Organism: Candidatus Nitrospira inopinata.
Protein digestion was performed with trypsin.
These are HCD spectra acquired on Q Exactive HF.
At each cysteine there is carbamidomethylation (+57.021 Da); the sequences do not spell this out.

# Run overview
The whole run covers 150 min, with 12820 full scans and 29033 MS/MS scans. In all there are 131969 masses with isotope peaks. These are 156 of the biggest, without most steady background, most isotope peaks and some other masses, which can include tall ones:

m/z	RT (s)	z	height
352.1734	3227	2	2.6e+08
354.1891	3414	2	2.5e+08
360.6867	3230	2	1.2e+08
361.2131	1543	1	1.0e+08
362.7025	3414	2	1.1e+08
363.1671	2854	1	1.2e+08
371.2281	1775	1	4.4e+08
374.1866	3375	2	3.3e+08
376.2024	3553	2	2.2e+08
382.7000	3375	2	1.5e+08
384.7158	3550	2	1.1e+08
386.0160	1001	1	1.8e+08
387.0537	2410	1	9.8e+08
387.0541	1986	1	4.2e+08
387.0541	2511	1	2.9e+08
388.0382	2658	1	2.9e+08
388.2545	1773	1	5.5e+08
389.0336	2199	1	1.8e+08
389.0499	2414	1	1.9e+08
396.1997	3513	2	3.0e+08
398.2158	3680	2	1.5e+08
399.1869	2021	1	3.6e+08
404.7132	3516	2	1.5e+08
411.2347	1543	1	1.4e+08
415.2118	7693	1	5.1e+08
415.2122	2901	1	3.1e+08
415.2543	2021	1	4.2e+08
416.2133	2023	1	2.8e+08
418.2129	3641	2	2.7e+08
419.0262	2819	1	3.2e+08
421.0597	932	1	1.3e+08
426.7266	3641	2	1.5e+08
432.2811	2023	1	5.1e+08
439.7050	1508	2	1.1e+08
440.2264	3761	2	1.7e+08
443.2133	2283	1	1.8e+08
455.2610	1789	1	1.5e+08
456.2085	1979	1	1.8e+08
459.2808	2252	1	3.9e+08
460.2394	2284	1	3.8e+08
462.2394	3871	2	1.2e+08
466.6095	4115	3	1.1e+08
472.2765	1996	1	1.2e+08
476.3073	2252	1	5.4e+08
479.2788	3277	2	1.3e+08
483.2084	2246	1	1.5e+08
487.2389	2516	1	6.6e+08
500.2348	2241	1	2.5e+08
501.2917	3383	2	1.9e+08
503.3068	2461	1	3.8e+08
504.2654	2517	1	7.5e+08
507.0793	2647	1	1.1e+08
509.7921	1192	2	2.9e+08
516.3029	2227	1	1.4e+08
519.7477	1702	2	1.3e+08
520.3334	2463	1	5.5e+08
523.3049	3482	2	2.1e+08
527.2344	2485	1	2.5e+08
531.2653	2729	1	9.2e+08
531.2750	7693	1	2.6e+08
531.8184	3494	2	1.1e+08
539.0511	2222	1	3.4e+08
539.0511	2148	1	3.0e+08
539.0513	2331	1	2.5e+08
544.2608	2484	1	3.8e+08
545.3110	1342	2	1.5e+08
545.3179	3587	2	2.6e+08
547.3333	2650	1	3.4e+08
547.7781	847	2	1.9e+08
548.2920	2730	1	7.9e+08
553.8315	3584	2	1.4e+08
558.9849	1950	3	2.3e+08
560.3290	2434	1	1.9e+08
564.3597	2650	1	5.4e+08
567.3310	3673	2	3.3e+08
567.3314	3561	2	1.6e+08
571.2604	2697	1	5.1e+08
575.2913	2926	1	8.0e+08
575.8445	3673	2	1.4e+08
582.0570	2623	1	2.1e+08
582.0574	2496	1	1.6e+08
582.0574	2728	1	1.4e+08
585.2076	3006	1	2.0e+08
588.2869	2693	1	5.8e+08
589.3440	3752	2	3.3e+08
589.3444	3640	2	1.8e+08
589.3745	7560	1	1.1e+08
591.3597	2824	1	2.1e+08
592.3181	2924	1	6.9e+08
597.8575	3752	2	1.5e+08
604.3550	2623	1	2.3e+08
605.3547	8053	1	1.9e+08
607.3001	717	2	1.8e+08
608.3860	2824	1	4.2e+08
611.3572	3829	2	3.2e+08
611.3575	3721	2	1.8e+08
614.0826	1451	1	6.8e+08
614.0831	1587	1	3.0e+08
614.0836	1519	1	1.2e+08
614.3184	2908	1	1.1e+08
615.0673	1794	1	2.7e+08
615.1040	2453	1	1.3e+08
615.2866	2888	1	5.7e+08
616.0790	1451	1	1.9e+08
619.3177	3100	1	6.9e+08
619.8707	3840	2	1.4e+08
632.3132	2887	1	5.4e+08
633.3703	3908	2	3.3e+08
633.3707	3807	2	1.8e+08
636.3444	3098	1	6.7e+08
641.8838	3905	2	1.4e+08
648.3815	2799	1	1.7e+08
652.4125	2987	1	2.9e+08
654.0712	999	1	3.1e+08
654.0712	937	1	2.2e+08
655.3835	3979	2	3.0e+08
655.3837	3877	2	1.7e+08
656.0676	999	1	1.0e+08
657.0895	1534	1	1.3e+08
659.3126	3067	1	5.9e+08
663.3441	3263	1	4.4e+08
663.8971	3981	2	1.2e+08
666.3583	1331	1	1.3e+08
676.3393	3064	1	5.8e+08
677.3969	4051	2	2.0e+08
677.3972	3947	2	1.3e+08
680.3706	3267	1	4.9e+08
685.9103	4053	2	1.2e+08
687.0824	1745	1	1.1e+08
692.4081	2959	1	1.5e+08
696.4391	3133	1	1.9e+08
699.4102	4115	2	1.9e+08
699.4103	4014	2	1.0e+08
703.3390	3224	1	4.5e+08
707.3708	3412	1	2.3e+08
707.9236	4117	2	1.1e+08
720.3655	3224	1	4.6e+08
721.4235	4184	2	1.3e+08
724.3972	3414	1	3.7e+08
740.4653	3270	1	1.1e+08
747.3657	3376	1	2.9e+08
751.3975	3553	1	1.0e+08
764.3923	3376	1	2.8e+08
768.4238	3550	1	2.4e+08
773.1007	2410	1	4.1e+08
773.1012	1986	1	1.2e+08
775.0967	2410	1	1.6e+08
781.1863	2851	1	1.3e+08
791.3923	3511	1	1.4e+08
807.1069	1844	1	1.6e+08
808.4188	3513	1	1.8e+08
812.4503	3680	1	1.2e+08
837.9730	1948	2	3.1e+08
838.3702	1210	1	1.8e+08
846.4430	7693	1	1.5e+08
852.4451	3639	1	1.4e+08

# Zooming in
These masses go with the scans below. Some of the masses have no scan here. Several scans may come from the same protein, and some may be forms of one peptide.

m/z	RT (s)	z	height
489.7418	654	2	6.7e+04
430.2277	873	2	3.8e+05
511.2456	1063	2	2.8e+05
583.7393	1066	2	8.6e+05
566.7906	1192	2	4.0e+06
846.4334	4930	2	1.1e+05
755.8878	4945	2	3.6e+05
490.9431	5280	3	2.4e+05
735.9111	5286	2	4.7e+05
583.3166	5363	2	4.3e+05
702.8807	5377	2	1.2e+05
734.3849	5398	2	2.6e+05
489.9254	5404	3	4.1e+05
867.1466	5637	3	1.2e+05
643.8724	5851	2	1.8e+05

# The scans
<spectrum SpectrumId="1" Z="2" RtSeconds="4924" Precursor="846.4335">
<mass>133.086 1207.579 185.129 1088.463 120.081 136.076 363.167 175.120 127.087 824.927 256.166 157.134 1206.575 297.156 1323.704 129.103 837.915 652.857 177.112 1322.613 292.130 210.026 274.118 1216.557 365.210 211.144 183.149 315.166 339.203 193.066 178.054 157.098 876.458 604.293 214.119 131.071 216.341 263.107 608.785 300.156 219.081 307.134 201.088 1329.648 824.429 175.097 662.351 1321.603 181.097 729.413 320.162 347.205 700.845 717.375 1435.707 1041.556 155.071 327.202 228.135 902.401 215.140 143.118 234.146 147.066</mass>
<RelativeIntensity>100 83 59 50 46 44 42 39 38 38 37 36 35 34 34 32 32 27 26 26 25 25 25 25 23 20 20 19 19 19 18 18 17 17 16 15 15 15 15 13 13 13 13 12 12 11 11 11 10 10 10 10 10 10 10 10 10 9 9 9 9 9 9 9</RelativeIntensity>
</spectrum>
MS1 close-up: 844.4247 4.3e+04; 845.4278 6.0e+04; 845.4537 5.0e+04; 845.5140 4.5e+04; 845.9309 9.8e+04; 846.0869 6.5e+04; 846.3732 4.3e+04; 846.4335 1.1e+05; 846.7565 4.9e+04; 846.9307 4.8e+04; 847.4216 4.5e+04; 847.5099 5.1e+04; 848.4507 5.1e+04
Peak assignments:
  175.12 y1+ +R
  347.21 y3+ +AT
  1206.58 y10+
  1321.60 y11+ +D
  185.13 b2+ +AL
  256.17 b3+ +A
  157.13 a2+
  136.08 immonium Y
  1207.58 y10+ M+1
  1322.61 y11+ M+1
Putative IDs:
1. ALAIDPDNQEYLATR with an M+2 precursor: favoured
Source protein: Sulfatase-modifying factor enzyme-like domain-containing protein (NITINOP_1133, A0A0S4KNT7, Candidatus Nitrospira), if the peptide is right

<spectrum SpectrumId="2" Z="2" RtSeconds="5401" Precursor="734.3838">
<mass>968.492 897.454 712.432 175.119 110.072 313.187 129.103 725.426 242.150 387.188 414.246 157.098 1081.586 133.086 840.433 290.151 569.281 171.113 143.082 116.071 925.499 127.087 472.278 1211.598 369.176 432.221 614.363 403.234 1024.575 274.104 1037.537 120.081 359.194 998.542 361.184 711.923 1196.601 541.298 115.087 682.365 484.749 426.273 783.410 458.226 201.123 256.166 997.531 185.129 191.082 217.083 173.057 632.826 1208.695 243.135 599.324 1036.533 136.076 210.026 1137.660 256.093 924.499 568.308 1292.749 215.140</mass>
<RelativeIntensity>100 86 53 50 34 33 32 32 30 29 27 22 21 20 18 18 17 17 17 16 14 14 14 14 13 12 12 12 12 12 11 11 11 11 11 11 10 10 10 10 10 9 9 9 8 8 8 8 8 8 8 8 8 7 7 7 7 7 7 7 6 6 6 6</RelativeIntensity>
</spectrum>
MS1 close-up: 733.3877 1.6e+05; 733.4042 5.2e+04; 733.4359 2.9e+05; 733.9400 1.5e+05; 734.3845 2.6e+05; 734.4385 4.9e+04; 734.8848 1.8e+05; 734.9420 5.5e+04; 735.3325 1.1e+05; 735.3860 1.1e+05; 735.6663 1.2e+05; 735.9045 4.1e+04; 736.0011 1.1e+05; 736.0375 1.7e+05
Peak assignments:
  175.12 y1+ +R
  361.18 y3+ +GE
  432.22 y4+ +A
  569.28 y5+ +H
  682.37 y6+ +I
  783.41 y7+ +T
  840.43 y8+ +G
  897.45 y9+ +G
  968.49 y10+ +A
  484.75 y10++
  1081.59 y11+ +I
  1196.60 y12+ +D
  171.11 b2+ +IG
  387.19 b4+ +TD
  369.18 b4-H2O+
  359.19 a4+
  185.13 int. IA
  215.14 int. TI
  217.08 int. TD
  242.15 int. IAG
  256.09 int. GTD-H2O
  274.10 int. GTD
  110.07 immonium H
Putative IDs:
1. IGTDIAGGTIHAGER: secure
Source protein: Putative Orotate phosphoribosyltransferase (Modular protein) (NITINOP_0950, A0A0S4KPK5, Candidatus Nitrospira)

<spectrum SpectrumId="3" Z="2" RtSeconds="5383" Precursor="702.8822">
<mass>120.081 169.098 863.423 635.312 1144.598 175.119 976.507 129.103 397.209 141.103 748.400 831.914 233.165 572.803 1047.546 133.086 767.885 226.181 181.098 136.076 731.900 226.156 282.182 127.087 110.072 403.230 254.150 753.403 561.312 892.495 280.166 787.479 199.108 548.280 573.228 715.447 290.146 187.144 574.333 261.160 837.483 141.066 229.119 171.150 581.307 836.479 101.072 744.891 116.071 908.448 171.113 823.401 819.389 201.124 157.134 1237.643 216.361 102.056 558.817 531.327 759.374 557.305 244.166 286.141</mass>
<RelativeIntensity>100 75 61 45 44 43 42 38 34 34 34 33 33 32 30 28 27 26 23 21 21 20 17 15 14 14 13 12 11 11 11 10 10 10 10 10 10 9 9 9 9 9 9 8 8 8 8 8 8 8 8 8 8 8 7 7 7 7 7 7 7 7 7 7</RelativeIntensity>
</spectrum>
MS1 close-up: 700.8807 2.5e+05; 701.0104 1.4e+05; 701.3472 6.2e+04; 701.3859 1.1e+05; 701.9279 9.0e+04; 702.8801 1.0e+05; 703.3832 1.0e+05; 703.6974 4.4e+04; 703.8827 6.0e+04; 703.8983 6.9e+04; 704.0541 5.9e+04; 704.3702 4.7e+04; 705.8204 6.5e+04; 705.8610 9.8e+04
Peak assignments:
  175.12 y1+ +R
  548.28 y5+
  635.31 y6+ +S
  748.40 y7+ +I
  863.42 y8+ +D
  976.51 y9+ +I
  1047.55 y10+ +A
  1144.60 y11+ +P
  572.80 y11++
  261.16 b2+ +LF
  233.17 a2+
  282.18 int. PAI
  397.21 int. PAID
  101.07 immonium Q
  120.08 immonium F
Putative IDs:
1. LFPAIDISQSGTR: secure
Source protein: Transcription termination factor Rho (rho, A0A0S4KMY4, Candidatus Nitrospira)

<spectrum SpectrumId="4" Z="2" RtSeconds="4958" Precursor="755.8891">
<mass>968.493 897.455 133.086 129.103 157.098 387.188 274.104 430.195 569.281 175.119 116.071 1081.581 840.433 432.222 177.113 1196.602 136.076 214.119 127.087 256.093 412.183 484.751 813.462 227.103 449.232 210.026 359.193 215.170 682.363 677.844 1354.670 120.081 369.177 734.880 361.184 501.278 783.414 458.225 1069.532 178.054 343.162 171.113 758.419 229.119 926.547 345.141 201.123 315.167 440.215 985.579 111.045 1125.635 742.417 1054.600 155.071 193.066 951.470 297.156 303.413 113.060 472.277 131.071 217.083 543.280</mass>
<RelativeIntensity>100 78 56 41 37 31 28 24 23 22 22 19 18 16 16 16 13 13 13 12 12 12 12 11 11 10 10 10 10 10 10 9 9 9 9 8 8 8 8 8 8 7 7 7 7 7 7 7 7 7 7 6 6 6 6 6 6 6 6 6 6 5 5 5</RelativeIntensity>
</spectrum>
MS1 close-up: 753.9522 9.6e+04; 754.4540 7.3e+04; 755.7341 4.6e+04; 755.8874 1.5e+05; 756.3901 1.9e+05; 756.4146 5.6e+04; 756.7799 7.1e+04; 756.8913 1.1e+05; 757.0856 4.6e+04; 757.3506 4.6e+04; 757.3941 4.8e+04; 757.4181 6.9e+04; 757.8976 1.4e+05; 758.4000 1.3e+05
Against scan 2, the neutral mass is about 43.01 Da heavier. Recurring here: scan 2's y6+, y7+, y8+, y9+, y10+, y10++, y11+ and y12+. Shifted by that mass: that scan's b2+ to 214.12, b4+ to 430.20.
Peak assignments:
  175.12 y1+ +R
  361.18 y3+ +GE
  432.22 y4+ +A
  569.28 y5+ +H
  682.36 y6+ +I
  783.41 y7+ +T
  840.43 y8+ +G
  897.46 y9+ +G
  449.23 y9++
  968.49 y10+ +A
  484.75 y10++
  1081.58 y11+ +I
  1196.60 y12+ +D
  1354.67 y14+ +GT
  677.84 y14++
  157.10 b1+ +(+43.01)-I
  214.12 b2+ +G
  315.17 b3+ +T
  430.20 b4+ +D
  543.28 b5+ +I
  951.47 y10-NH3+
  297.16 b3-H2O+
  412.18 b4-H2O+
  129.10 a1+
  201.12 int. DI-CO
  217.08 int. TD
  229.12 int. DI
  256.09 int. GTD-H2O
  274.10 int. GTD
  387.19 int. GTDI
Putative IDs:
1. (+43.01)-IGTDIAGGTIHAGER: probable
Source protein: Putative Orotate phosphoribosyltransferase (Modular protein) (NITINOP_0950, A0A0S4KPK5, Candidatus Nitrospira)

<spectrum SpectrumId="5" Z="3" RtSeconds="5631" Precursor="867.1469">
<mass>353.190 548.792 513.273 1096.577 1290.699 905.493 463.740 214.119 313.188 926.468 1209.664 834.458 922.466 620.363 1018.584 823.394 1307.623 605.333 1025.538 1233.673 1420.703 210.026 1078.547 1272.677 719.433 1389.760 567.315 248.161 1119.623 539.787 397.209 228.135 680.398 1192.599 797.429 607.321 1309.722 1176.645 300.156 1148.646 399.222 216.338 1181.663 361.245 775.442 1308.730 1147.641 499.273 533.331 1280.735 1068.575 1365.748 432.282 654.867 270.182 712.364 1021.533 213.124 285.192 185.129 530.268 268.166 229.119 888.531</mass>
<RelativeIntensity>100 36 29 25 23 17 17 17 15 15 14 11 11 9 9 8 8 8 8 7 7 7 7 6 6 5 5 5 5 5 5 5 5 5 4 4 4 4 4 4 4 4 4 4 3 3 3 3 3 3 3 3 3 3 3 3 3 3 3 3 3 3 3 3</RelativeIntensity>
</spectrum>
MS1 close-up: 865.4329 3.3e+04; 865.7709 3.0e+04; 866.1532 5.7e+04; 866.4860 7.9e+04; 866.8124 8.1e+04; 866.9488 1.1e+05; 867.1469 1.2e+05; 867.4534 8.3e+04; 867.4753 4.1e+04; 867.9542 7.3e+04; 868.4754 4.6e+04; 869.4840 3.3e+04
Peak assignments:
  248.16 y2+ +TK
  361.25 y3+ +L
  432.28 y4+ +A
  533.33 y5+ +T
  620.36 y6+ +S
  719.43 y7+ +V
  834.46 y8+ +D
  905.49 y9+ +A
  1018.58 y10+ +L
  1119.62 y11+ +T
  1176.65 y12+ +G
  1233.67 y13+ +G
  1290.70 y14+ +G
  1389.76 y15+ +V
  530.27 b6+
  797.43 b9+ +PAV
  399.22 b9++
  926.47 b10+ +E
  463.74 b10++
  1025.54 b11+ +V
  513.27 b11++
  1096.58 b12+ +A
  548.79 b12++
  1209.66 b13+ +L
  605.33 b13++
  1308.73 b14+ +V
  654.87 b14++
  1365.75 b15+ +G
  1272.68 y14-H2O+
  539.79 b12-H2O++
  1068.58 a12+
  1181.66 a13+
  1280.74 a14+
  185.13 int. AL
  214.12 int. VGG
  229.12 int. VE
  268.17 int. PAV
  270.18 int. LVG
  300.16 int. AVE
  397.21 int. PAVE
  567.32 int. PAVEVA
Putative IDs:
1. TGASGRPAVEVALVGGGTLADVSTALTK with an M+1 precursor: secure
Source protein: Uncharacterized protein (NITINOP_2008, A0A0S4KX29, Candidatus Nitrospira)

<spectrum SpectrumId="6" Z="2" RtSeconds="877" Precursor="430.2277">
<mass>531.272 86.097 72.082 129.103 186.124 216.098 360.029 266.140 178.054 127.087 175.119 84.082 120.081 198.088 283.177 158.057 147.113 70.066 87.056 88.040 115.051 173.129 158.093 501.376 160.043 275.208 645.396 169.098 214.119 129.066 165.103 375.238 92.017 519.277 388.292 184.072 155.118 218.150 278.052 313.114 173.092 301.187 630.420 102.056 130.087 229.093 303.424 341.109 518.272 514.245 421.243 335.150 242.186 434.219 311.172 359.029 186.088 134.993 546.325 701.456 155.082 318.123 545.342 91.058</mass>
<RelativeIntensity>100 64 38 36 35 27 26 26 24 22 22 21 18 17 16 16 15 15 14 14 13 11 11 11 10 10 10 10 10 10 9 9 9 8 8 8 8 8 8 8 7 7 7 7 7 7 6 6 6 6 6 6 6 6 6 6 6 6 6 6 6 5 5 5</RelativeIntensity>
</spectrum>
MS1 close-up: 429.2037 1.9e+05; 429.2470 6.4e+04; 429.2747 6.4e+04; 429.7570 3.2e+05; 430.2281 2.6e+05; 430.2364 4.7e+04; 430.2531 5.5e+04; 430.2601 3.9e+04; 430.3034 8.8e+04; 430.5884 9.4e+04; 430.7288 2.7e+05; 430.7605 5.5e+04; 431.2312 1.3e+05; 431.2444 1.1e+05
Peak assignments:
  175.12 y1+ +R
  335.15 y2+ +C
  434.22 y3+ +V
  531.27 y4+ +P
  266.14 y4++
  129.07 b2+ +AG
  216.10 b3+ +S
  158.09 y1-NH3+
  318.12 y2-NH3+
  514.25 y4-NH3+
  198.09 b3-H2O+
  311.17 b4-H2O+
  70.07 immonium P
  72.08 immonium V
  86.10 immonium L/I
Putative IDs:
1. AGSLPVCR: secure
Source protein: Methylenetetrahydrofolate reductase (metF, A0A0S4KPW3, Candidatus Nitrospira)

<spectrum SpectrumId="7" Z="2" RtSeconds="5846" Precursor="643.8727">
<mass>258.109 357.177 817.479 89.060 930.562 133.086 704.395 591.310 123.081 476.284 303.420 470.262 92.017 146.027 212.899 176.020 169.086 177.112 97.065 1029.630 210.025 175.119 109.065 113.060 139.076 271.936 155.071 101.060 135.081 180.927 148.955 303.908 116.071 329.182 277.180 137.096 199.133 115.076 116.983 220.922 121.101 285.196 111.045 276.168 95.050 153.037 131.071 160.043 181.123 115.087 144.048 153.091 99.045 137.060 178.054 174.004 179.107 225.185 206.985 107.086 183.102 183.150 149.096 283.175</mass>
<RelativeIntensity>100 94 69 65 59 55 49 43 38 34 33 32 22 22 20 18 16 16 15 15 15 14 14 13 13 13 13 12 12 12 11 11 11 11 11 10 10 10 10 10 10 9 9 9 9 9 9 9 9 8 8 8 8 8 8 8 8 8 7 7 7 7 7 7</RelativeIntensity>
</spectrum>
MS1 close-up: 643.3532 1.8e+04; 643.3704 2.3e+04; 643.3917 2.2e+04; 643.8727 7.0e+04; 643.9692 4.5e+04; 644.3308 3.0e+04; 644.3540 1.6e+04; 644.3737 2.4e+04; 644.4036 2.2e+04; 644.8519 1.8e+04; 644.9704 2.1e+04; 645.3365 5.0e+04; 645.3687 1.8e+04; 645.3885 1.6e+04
Peak assignments:
  175.12 y1+ +R
  276.17 y2+ +T
  476.28 y4+ +SI
  591.31 y5+ +D
  704.40 y6+ +L
  817.48 y7+ +L
  930.56 y8+ +I
  1029.63 y9+ +V
  258.11 b2+ +(+43.01)-DV
  357.18 b3+ +V
  470.26 b4+ +I
  329.18 a3+
Putative IDs:
1. (+43.01)-DVVILLDSITR: favoured
Source protein: Transcription termination factor Rho (rho, A0A0S4KMY4, Candidatus Nitrospira), if the peptide is right

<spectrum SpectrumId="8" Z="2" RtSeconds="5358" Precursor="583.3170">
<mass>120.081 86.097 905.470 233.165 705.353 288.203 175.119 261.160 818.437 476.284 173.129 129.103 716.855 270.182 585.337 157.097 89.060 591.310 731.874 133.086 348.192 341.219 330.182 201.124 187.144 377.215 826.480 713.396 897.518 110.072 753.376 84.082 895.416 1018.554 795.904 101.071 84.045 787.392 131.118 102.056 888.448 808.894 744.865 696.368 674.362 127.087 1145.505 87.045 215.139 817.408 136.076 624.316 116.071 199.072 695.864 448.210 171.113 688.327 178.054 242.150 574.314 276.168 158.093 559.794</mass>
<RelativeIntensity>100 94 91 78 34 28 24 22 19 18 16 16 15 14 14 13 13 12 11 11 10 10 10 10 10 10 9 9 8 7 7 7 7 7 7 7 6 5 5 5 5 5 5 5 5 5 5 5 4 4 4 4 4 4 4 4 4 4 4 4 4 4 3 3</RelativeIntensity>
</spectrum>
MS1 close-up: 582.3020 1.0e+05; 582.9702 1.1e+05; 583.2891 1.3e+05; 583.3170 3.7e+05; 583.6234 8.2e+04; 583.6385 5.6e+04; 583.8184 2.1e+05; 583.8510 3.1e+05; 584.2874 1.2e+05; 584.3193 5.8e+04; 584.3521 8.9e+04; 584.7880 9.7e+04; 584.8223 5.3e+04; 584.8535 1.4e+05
Peak assignments:
  175.12 y1+ +R
  276.17 y2+ +T
  377.22 y3+ +T
  476.28 y4+ +V
  591.31 y5+ +D
  705.35 y6+ +N
  818.44 y7+ +L
  905.47 y8+ +S
  1018.55 y9+ +L
  261.16 b2+ +FL
  348.19 b3+ +S
  158.09 y1-NH3+
  688.33 y6-NH3+
  888.45 y8-NH3+
  330.18 b3-H2O+
  233.17 a2+
  574.31 parent-H2O++
  173.13 int. LS-CO
  201.12 int. LS
  86.10 immonium L/I
  120.08 immonium F
Putative IDs:
1. FLSLNDVTTR: secure
Source protein: Putative Orotate phosphoribosyltransferase (Modular protein) (NITINOP_0950, A0A0S4KPK5, Candidatus Nitrospira)

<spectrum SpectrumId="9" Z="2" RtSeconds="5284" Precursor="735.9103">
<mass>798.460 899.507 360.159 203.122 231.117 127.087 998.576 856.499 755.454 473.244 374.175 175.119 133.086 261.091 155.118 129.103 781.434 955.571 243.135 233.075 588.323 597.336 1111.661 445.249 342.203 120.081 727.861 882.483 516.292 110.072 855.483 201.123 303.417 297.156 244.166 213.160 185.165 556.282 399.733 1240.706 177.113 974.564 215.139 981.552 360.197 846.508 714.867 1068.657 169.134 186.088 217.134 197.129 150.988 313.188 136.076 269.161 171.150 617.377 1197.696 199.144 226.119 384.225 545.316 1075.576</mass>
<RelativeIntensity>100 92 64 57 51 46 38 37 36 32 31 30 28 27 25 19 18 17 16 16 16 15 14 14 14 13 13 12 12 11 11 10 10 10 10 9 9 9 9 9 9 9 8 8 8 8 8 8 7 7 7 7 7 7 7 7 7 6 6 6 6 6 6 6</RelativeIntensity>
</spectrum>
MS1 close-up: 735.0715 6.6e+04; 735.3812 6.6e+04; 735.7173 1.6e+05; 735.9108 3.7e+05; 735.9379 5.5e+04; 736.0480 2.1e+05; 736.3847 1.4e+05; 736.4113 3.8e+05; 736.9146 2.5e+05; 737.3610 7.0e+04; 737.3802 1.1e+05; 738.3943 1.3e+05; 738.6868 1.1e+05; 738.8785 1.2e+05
Peak assignments:
  175.12 y1+ +R
  360.20 y3+ +GQ
  588.32 y5+ +GK(+43.01)
  798.46 y7+ +PI
  399.73 y7++
  899.51 y8+ +T
  998.58 y9+ +V
  1111.66 y10+ +L
  1240.71 y11+ +E
  231.12 b2+ +VM
  360.16 b3+ +E
  473.24 b4+ +L
  781.43 y7-NH3+
  882.48 y8-NH3+
  981.55 y9-NH3+
  203.12 a2+
  445.25 a4+
  185.17 int. LV-CO
  186.09 int. GQ
  201.12 int. VT
  213.16 int. LV
  215.14 int. EL-CO
  243.14 int. EL
  261.09 int. ME
  342.20 int. ELV
  374.18 int. MEL
Putative IDs:
1. VMELVTPIGK(+43.01)GQR: probable
Source protein: Transcription termination factor Rho (rho, A0A0S4KMY4, Candidatus Nitrospira)

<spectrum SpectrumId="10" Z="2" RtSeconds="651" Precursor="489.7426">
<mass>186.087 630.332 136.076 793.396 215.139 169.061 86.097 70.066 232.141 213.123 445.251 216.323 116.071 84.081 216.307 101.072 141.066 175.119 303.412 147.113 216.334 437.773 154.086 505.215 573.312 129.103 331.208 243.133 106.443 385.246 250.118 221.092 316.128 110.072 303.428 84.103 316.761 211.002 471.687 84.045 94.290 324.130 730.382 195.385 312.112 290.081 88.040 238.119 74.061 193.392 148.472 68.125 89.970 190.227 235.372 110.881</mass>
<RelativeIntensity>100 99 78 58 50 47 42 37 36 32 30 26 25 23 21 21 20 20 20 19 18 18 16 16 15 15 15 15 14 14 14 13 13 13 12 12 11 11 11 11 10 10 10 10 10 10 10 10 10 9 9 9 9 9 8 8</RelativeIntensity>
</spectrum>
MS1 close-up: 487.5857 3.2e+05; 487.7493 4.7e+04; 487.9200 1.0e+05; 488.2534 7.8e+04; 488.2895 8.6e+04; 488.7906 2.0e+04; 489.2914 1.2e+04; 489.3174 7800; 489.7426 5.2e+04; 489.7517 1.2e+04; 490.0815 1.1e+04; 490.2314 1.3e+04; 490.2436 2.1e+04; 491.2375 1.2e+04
Peak assignments:
  175.12 y1+ +R
  232.14 y2+ +G
  331.21 y3+ +V
  445.25 y4+ +N
  573.31 y5+ +Q
  630.33 y6+ +G
  793.40 y7+ +Y
  186.09 b2+ +AN
  169.06 b2-NH3+
  221.09 int. YG
  84.05 immonium Q-NH3
  101.07 immonium Q
  136.08 immonium Y
Putative IDs:
1. ANYGQNVGR: secure
Source protein: Sulfatase-modifying factor enzyme-like domain-containing protein (NITINOP_1133, A0A0S4KNT7, Candidatus Nitrospira)

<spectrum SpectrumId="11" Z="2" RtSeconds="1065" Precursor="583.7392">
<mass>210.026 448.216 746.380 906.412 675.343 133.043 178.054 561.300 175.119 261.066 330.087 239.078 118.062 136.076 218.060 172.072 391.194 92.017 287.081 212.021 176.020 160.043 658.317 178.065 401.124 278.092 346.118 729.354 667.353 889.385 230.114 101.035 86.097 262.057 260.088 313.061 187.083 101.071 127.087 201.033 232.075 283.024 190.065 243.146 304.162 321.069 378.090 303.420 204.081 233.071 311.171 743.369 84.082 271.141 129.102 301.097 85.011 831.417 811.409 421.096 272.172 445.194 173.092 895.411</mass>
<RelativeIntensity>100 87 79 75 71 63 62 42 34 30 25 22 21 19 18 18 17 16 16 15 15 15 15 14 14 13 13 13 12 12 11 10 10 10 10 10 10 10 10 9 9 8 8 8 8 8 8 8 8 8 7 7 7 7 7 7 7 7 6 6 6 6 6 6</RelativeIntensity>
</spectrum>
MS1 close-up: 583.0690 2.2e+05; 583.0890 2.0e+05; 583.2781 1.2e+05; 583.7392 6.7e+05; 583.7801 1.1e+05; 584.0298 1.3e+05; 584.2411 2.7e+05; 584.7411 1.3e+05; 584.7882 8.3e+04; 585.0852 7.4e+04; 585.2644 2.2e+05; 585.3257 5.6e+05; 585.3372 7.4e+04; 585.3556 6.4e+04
Peak assignments:
  175.12 y1+ +R
  304.16 y2+ +E
  391.19 y3+ +S
  448.22 y4+ +G
  561.30 y5+ +L
  675.34 y6+ +N
  746.38 y7+ +A
  906.41 y8+ +C
  101.04 b1+ +(+43.01)-G
  261.07 b2+ +C
  421.10 b3+ +C
  658.32 y6-NH3+
  729.35 y7-NH3+
  889.39 y8-NH3+
  445.19 y8-NH3++
  233.07 a2+
  204.08 int. CA-CO
  232.08 int. CA
  321.07 int. CC
  346.12 int. CAN
  86.10 immonium L/I
  133.04 immonium C(cam)
Putative IDs:
1. (+43.01)-GCCANLGSER: probable
Source protein: Ferredoxin, 2Fe-2S (NITINOP_3223, A0A0S4KUW2, Candidatus Nitrospira)

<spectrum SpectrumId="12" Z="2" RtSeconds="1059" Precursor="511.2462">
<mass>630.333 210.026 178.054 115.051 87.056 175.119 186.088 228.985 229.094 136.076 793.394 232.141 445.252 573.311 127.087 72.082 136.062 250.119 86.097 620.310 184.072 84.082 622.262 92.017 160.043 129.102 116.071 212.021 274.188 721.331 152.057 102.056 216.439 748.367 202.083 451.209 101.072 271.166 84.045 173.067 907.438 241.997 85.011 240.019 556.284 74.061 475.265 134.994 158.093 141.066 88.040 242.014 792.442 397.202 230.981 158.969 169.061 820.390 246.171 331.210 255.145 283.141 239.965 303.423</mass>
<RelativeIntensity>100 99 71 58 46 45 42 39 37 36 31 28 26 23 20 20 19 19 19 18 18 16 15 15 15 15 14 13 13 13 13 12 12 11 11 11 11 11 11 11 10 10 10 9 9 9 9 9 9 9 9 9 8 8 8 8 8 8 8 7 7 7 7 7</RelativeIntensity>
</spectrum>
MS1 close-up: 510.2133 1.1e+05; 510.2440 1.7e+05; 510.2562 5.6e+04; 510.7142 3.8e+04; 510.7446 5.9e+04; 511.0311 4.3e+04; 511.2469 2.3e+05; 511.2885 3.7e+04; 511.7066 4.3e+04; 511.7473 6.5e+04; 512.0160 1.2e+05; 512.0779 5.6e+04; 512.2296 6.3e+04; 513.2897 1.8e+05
Relative to scan 10, the neutral mass is about 43.01 Da heavier. Recurring here: that scan's y1+, y2+, y3+, y4+, y5+, y6+ and y7+. Shifted by that mass: that scan's b2+ to 229.09.
Peak assignments:
  175.12 y1+ +R
  232.14 y2+ +G
  331.21 y3+ +V
  445.25 y4+ +N
  573.31 y5+ +Q
  630.33 y6+ +G
  793.39 y7+ +Y
  397.20 y7++
  907.44 y8+ +N
  115.05 b1+ +(+43.01)-A
  229.09 b2+ +N
  158.09 y1-NH3+
  556.28 y5-NH3+
  87.06 a1+
  72.08 immonium V
  84.05 immonium Q-NH3
  101.07 immonium Q
  136.08 immonium Y
Putative IDs:
1. (+43.01)-ANYGQNVGR: probable
Source protein: Sulfatase-modifying factor enzyme-like domain-containing protein (NITINOP_1133, A0A0S4KNT7, Candidatus Nitrospira)

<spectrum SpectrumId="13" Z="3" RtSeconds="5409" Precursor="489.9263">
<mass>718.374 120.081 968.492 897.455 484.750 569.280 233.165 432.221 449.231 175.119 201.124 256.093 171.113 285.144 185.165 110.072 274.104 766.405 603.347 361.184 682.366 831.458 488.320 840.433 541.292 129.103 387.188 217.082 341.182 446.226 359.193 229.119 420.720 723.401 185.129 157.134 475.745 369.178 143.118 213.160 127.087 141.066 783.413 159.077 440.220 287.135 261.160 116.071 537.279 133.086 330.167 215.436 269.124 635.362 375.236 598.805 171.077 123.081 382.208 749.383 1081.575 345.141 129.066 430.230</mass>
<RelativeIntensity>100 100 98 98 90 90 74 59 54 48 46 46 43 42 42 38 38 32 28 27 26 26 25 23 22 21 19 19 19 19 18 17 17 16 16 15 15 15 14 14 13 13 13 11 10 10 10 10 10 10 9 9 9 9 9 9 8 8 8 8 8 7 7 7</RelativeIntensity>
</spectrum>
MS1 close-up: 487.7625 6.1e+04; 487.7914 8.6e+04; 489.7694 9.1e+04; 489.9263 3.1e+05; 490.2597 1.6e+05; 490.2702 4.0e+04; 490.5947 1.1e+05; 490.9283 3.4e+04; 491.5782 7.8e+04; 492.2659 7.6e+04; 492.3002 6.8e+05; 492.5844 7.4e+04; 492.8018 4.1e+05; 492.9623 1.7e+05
Same neutral mass as scan 2, at another charge and at about the same time. The peaks in common include that scan's y5+, y6+, y7+, y8+, y9+, y10+, y10++ and y11+.
Peak assignments:
  175.12 y1+ +R
  361.18 y3+ +GE
  432.22 y4+ +A
  569.28 y5+ +H
  285.14 y5++
  682.37 y6+ +I
  783.41 y7+ +T
  840.43 y8+ +G
  420.72 y8++
  897.46 y9+ +G
  449.23 y9++
  968.49 y10+ +A
  484.75 y10++
  1081.58 y11+ +I
  541.29 y11++
  598.81 y12++ +D
  171.11 b2+ +IG
  387.19 b4+ +TD
  287.14 y2-NH3+
  475.75 y10-H2O++
  369.18 b4-H2O+
  143.12 a2+
  359.19 a4+
  129.07 int. AG
  141.07 int. GT-H2O
  157.13 int. IA-CO
  159.08 int. GT
  185.13 int. IA
  201.12 int. DI-CO
  217.08 int. TD
  229.12 int. DI
  256.09 int. GTD-H2O
  274.10 int. GTD
  330.17 int. TDI
  110.07 immonium H
Putative IDs:
1. IGTDIAGGTIHAGER: secure
Source protein: Putative Orotate phosphoribosyltransferase (Modular protein) (NITINOP_0950, A0A0S4KPK5, Candidatus Nitrospira)

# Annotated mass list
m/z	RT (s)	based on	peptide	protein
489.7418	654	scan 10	ANYGQNVGR	Sulfatase-modifying factor enzyme-like domain-containing protein (A0A0S4KNT7)
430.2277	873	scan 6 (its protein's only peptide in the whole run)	AGSLPVCR	metF (rests on one peptide)
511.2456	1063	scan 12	(+43.01)-ANYGQNVGR	Sulfatase-modifying factor enzyme-like domain-containing protein (A0A0S4KNT7)
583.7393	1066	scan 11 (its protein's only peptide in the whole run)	(+43.01)-GCCANLGSER	Ferredoxin, 2Fe-2S (A0A0S4KUW2) (rests on one peptide)
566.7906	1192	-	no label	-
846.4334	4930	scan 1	ALAIDPDNQEYLATR with an M+2 precursor (uncertain)	Sulfatase-modifying factor enzyme-like domain-containing protein (A0A0S4KNT7), if the peptide is right
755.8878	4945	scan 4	(+43.01)-IGTDIAGGTIHAGER	Putative Orotate phosphoribosyltransferase (Modular protein) (A0A0S4KPK5)
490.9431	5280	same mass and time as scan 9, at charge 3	VMELVTPIGK(+43.01)GQR	rho
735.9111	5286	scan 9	VMELVTPIGK(+43.01)GQR	rho
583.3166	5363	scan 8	FLSLNDVTTR	Putative Orotate phosphoribosyltransferase (Modular protein) (A0A0S4KPK5)
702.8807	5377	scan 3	LFPAIDISQSGTR	rho
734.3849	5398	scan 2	IGTDIAGGTIHAGER	Putative Orotate phosphoribosyltransferase (Modular protein) (A0A0S4KPK5)
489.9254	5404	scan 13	IGTDIAGGTIHAGER	Putative Orotate phosphoribosyltransferase (Modular protein) (A0A0S4KPK5)
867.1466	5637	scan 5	TGASGRPAVEVALVGGGTLADVSTALTK with an M+1 precursor	Uncharacterized protein (A0A0S4KX29)
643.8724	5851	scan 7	(+43.01)-DVVILLDSITR (uncertain)	rho, if the peptide is right

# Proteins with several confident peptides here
- Scans 2, 4, 8 and 13: 2 peptides of Putative Orotate phosphoribosyltransferase (Modular protein) (NITINOP_0950, A0A0S4KPK5, Candidatus Nitrospira). These scans cover residues 148-172 of its 250 residues.
- Scans 3 and 9: 2 peptides of Transcription termination factor Rho (rho, A0A0S4KMY4, Candidatus Nitrospira). These scans cover residues 166-178 and 359-371 of its 423 residues. Scan 7 may belong here too.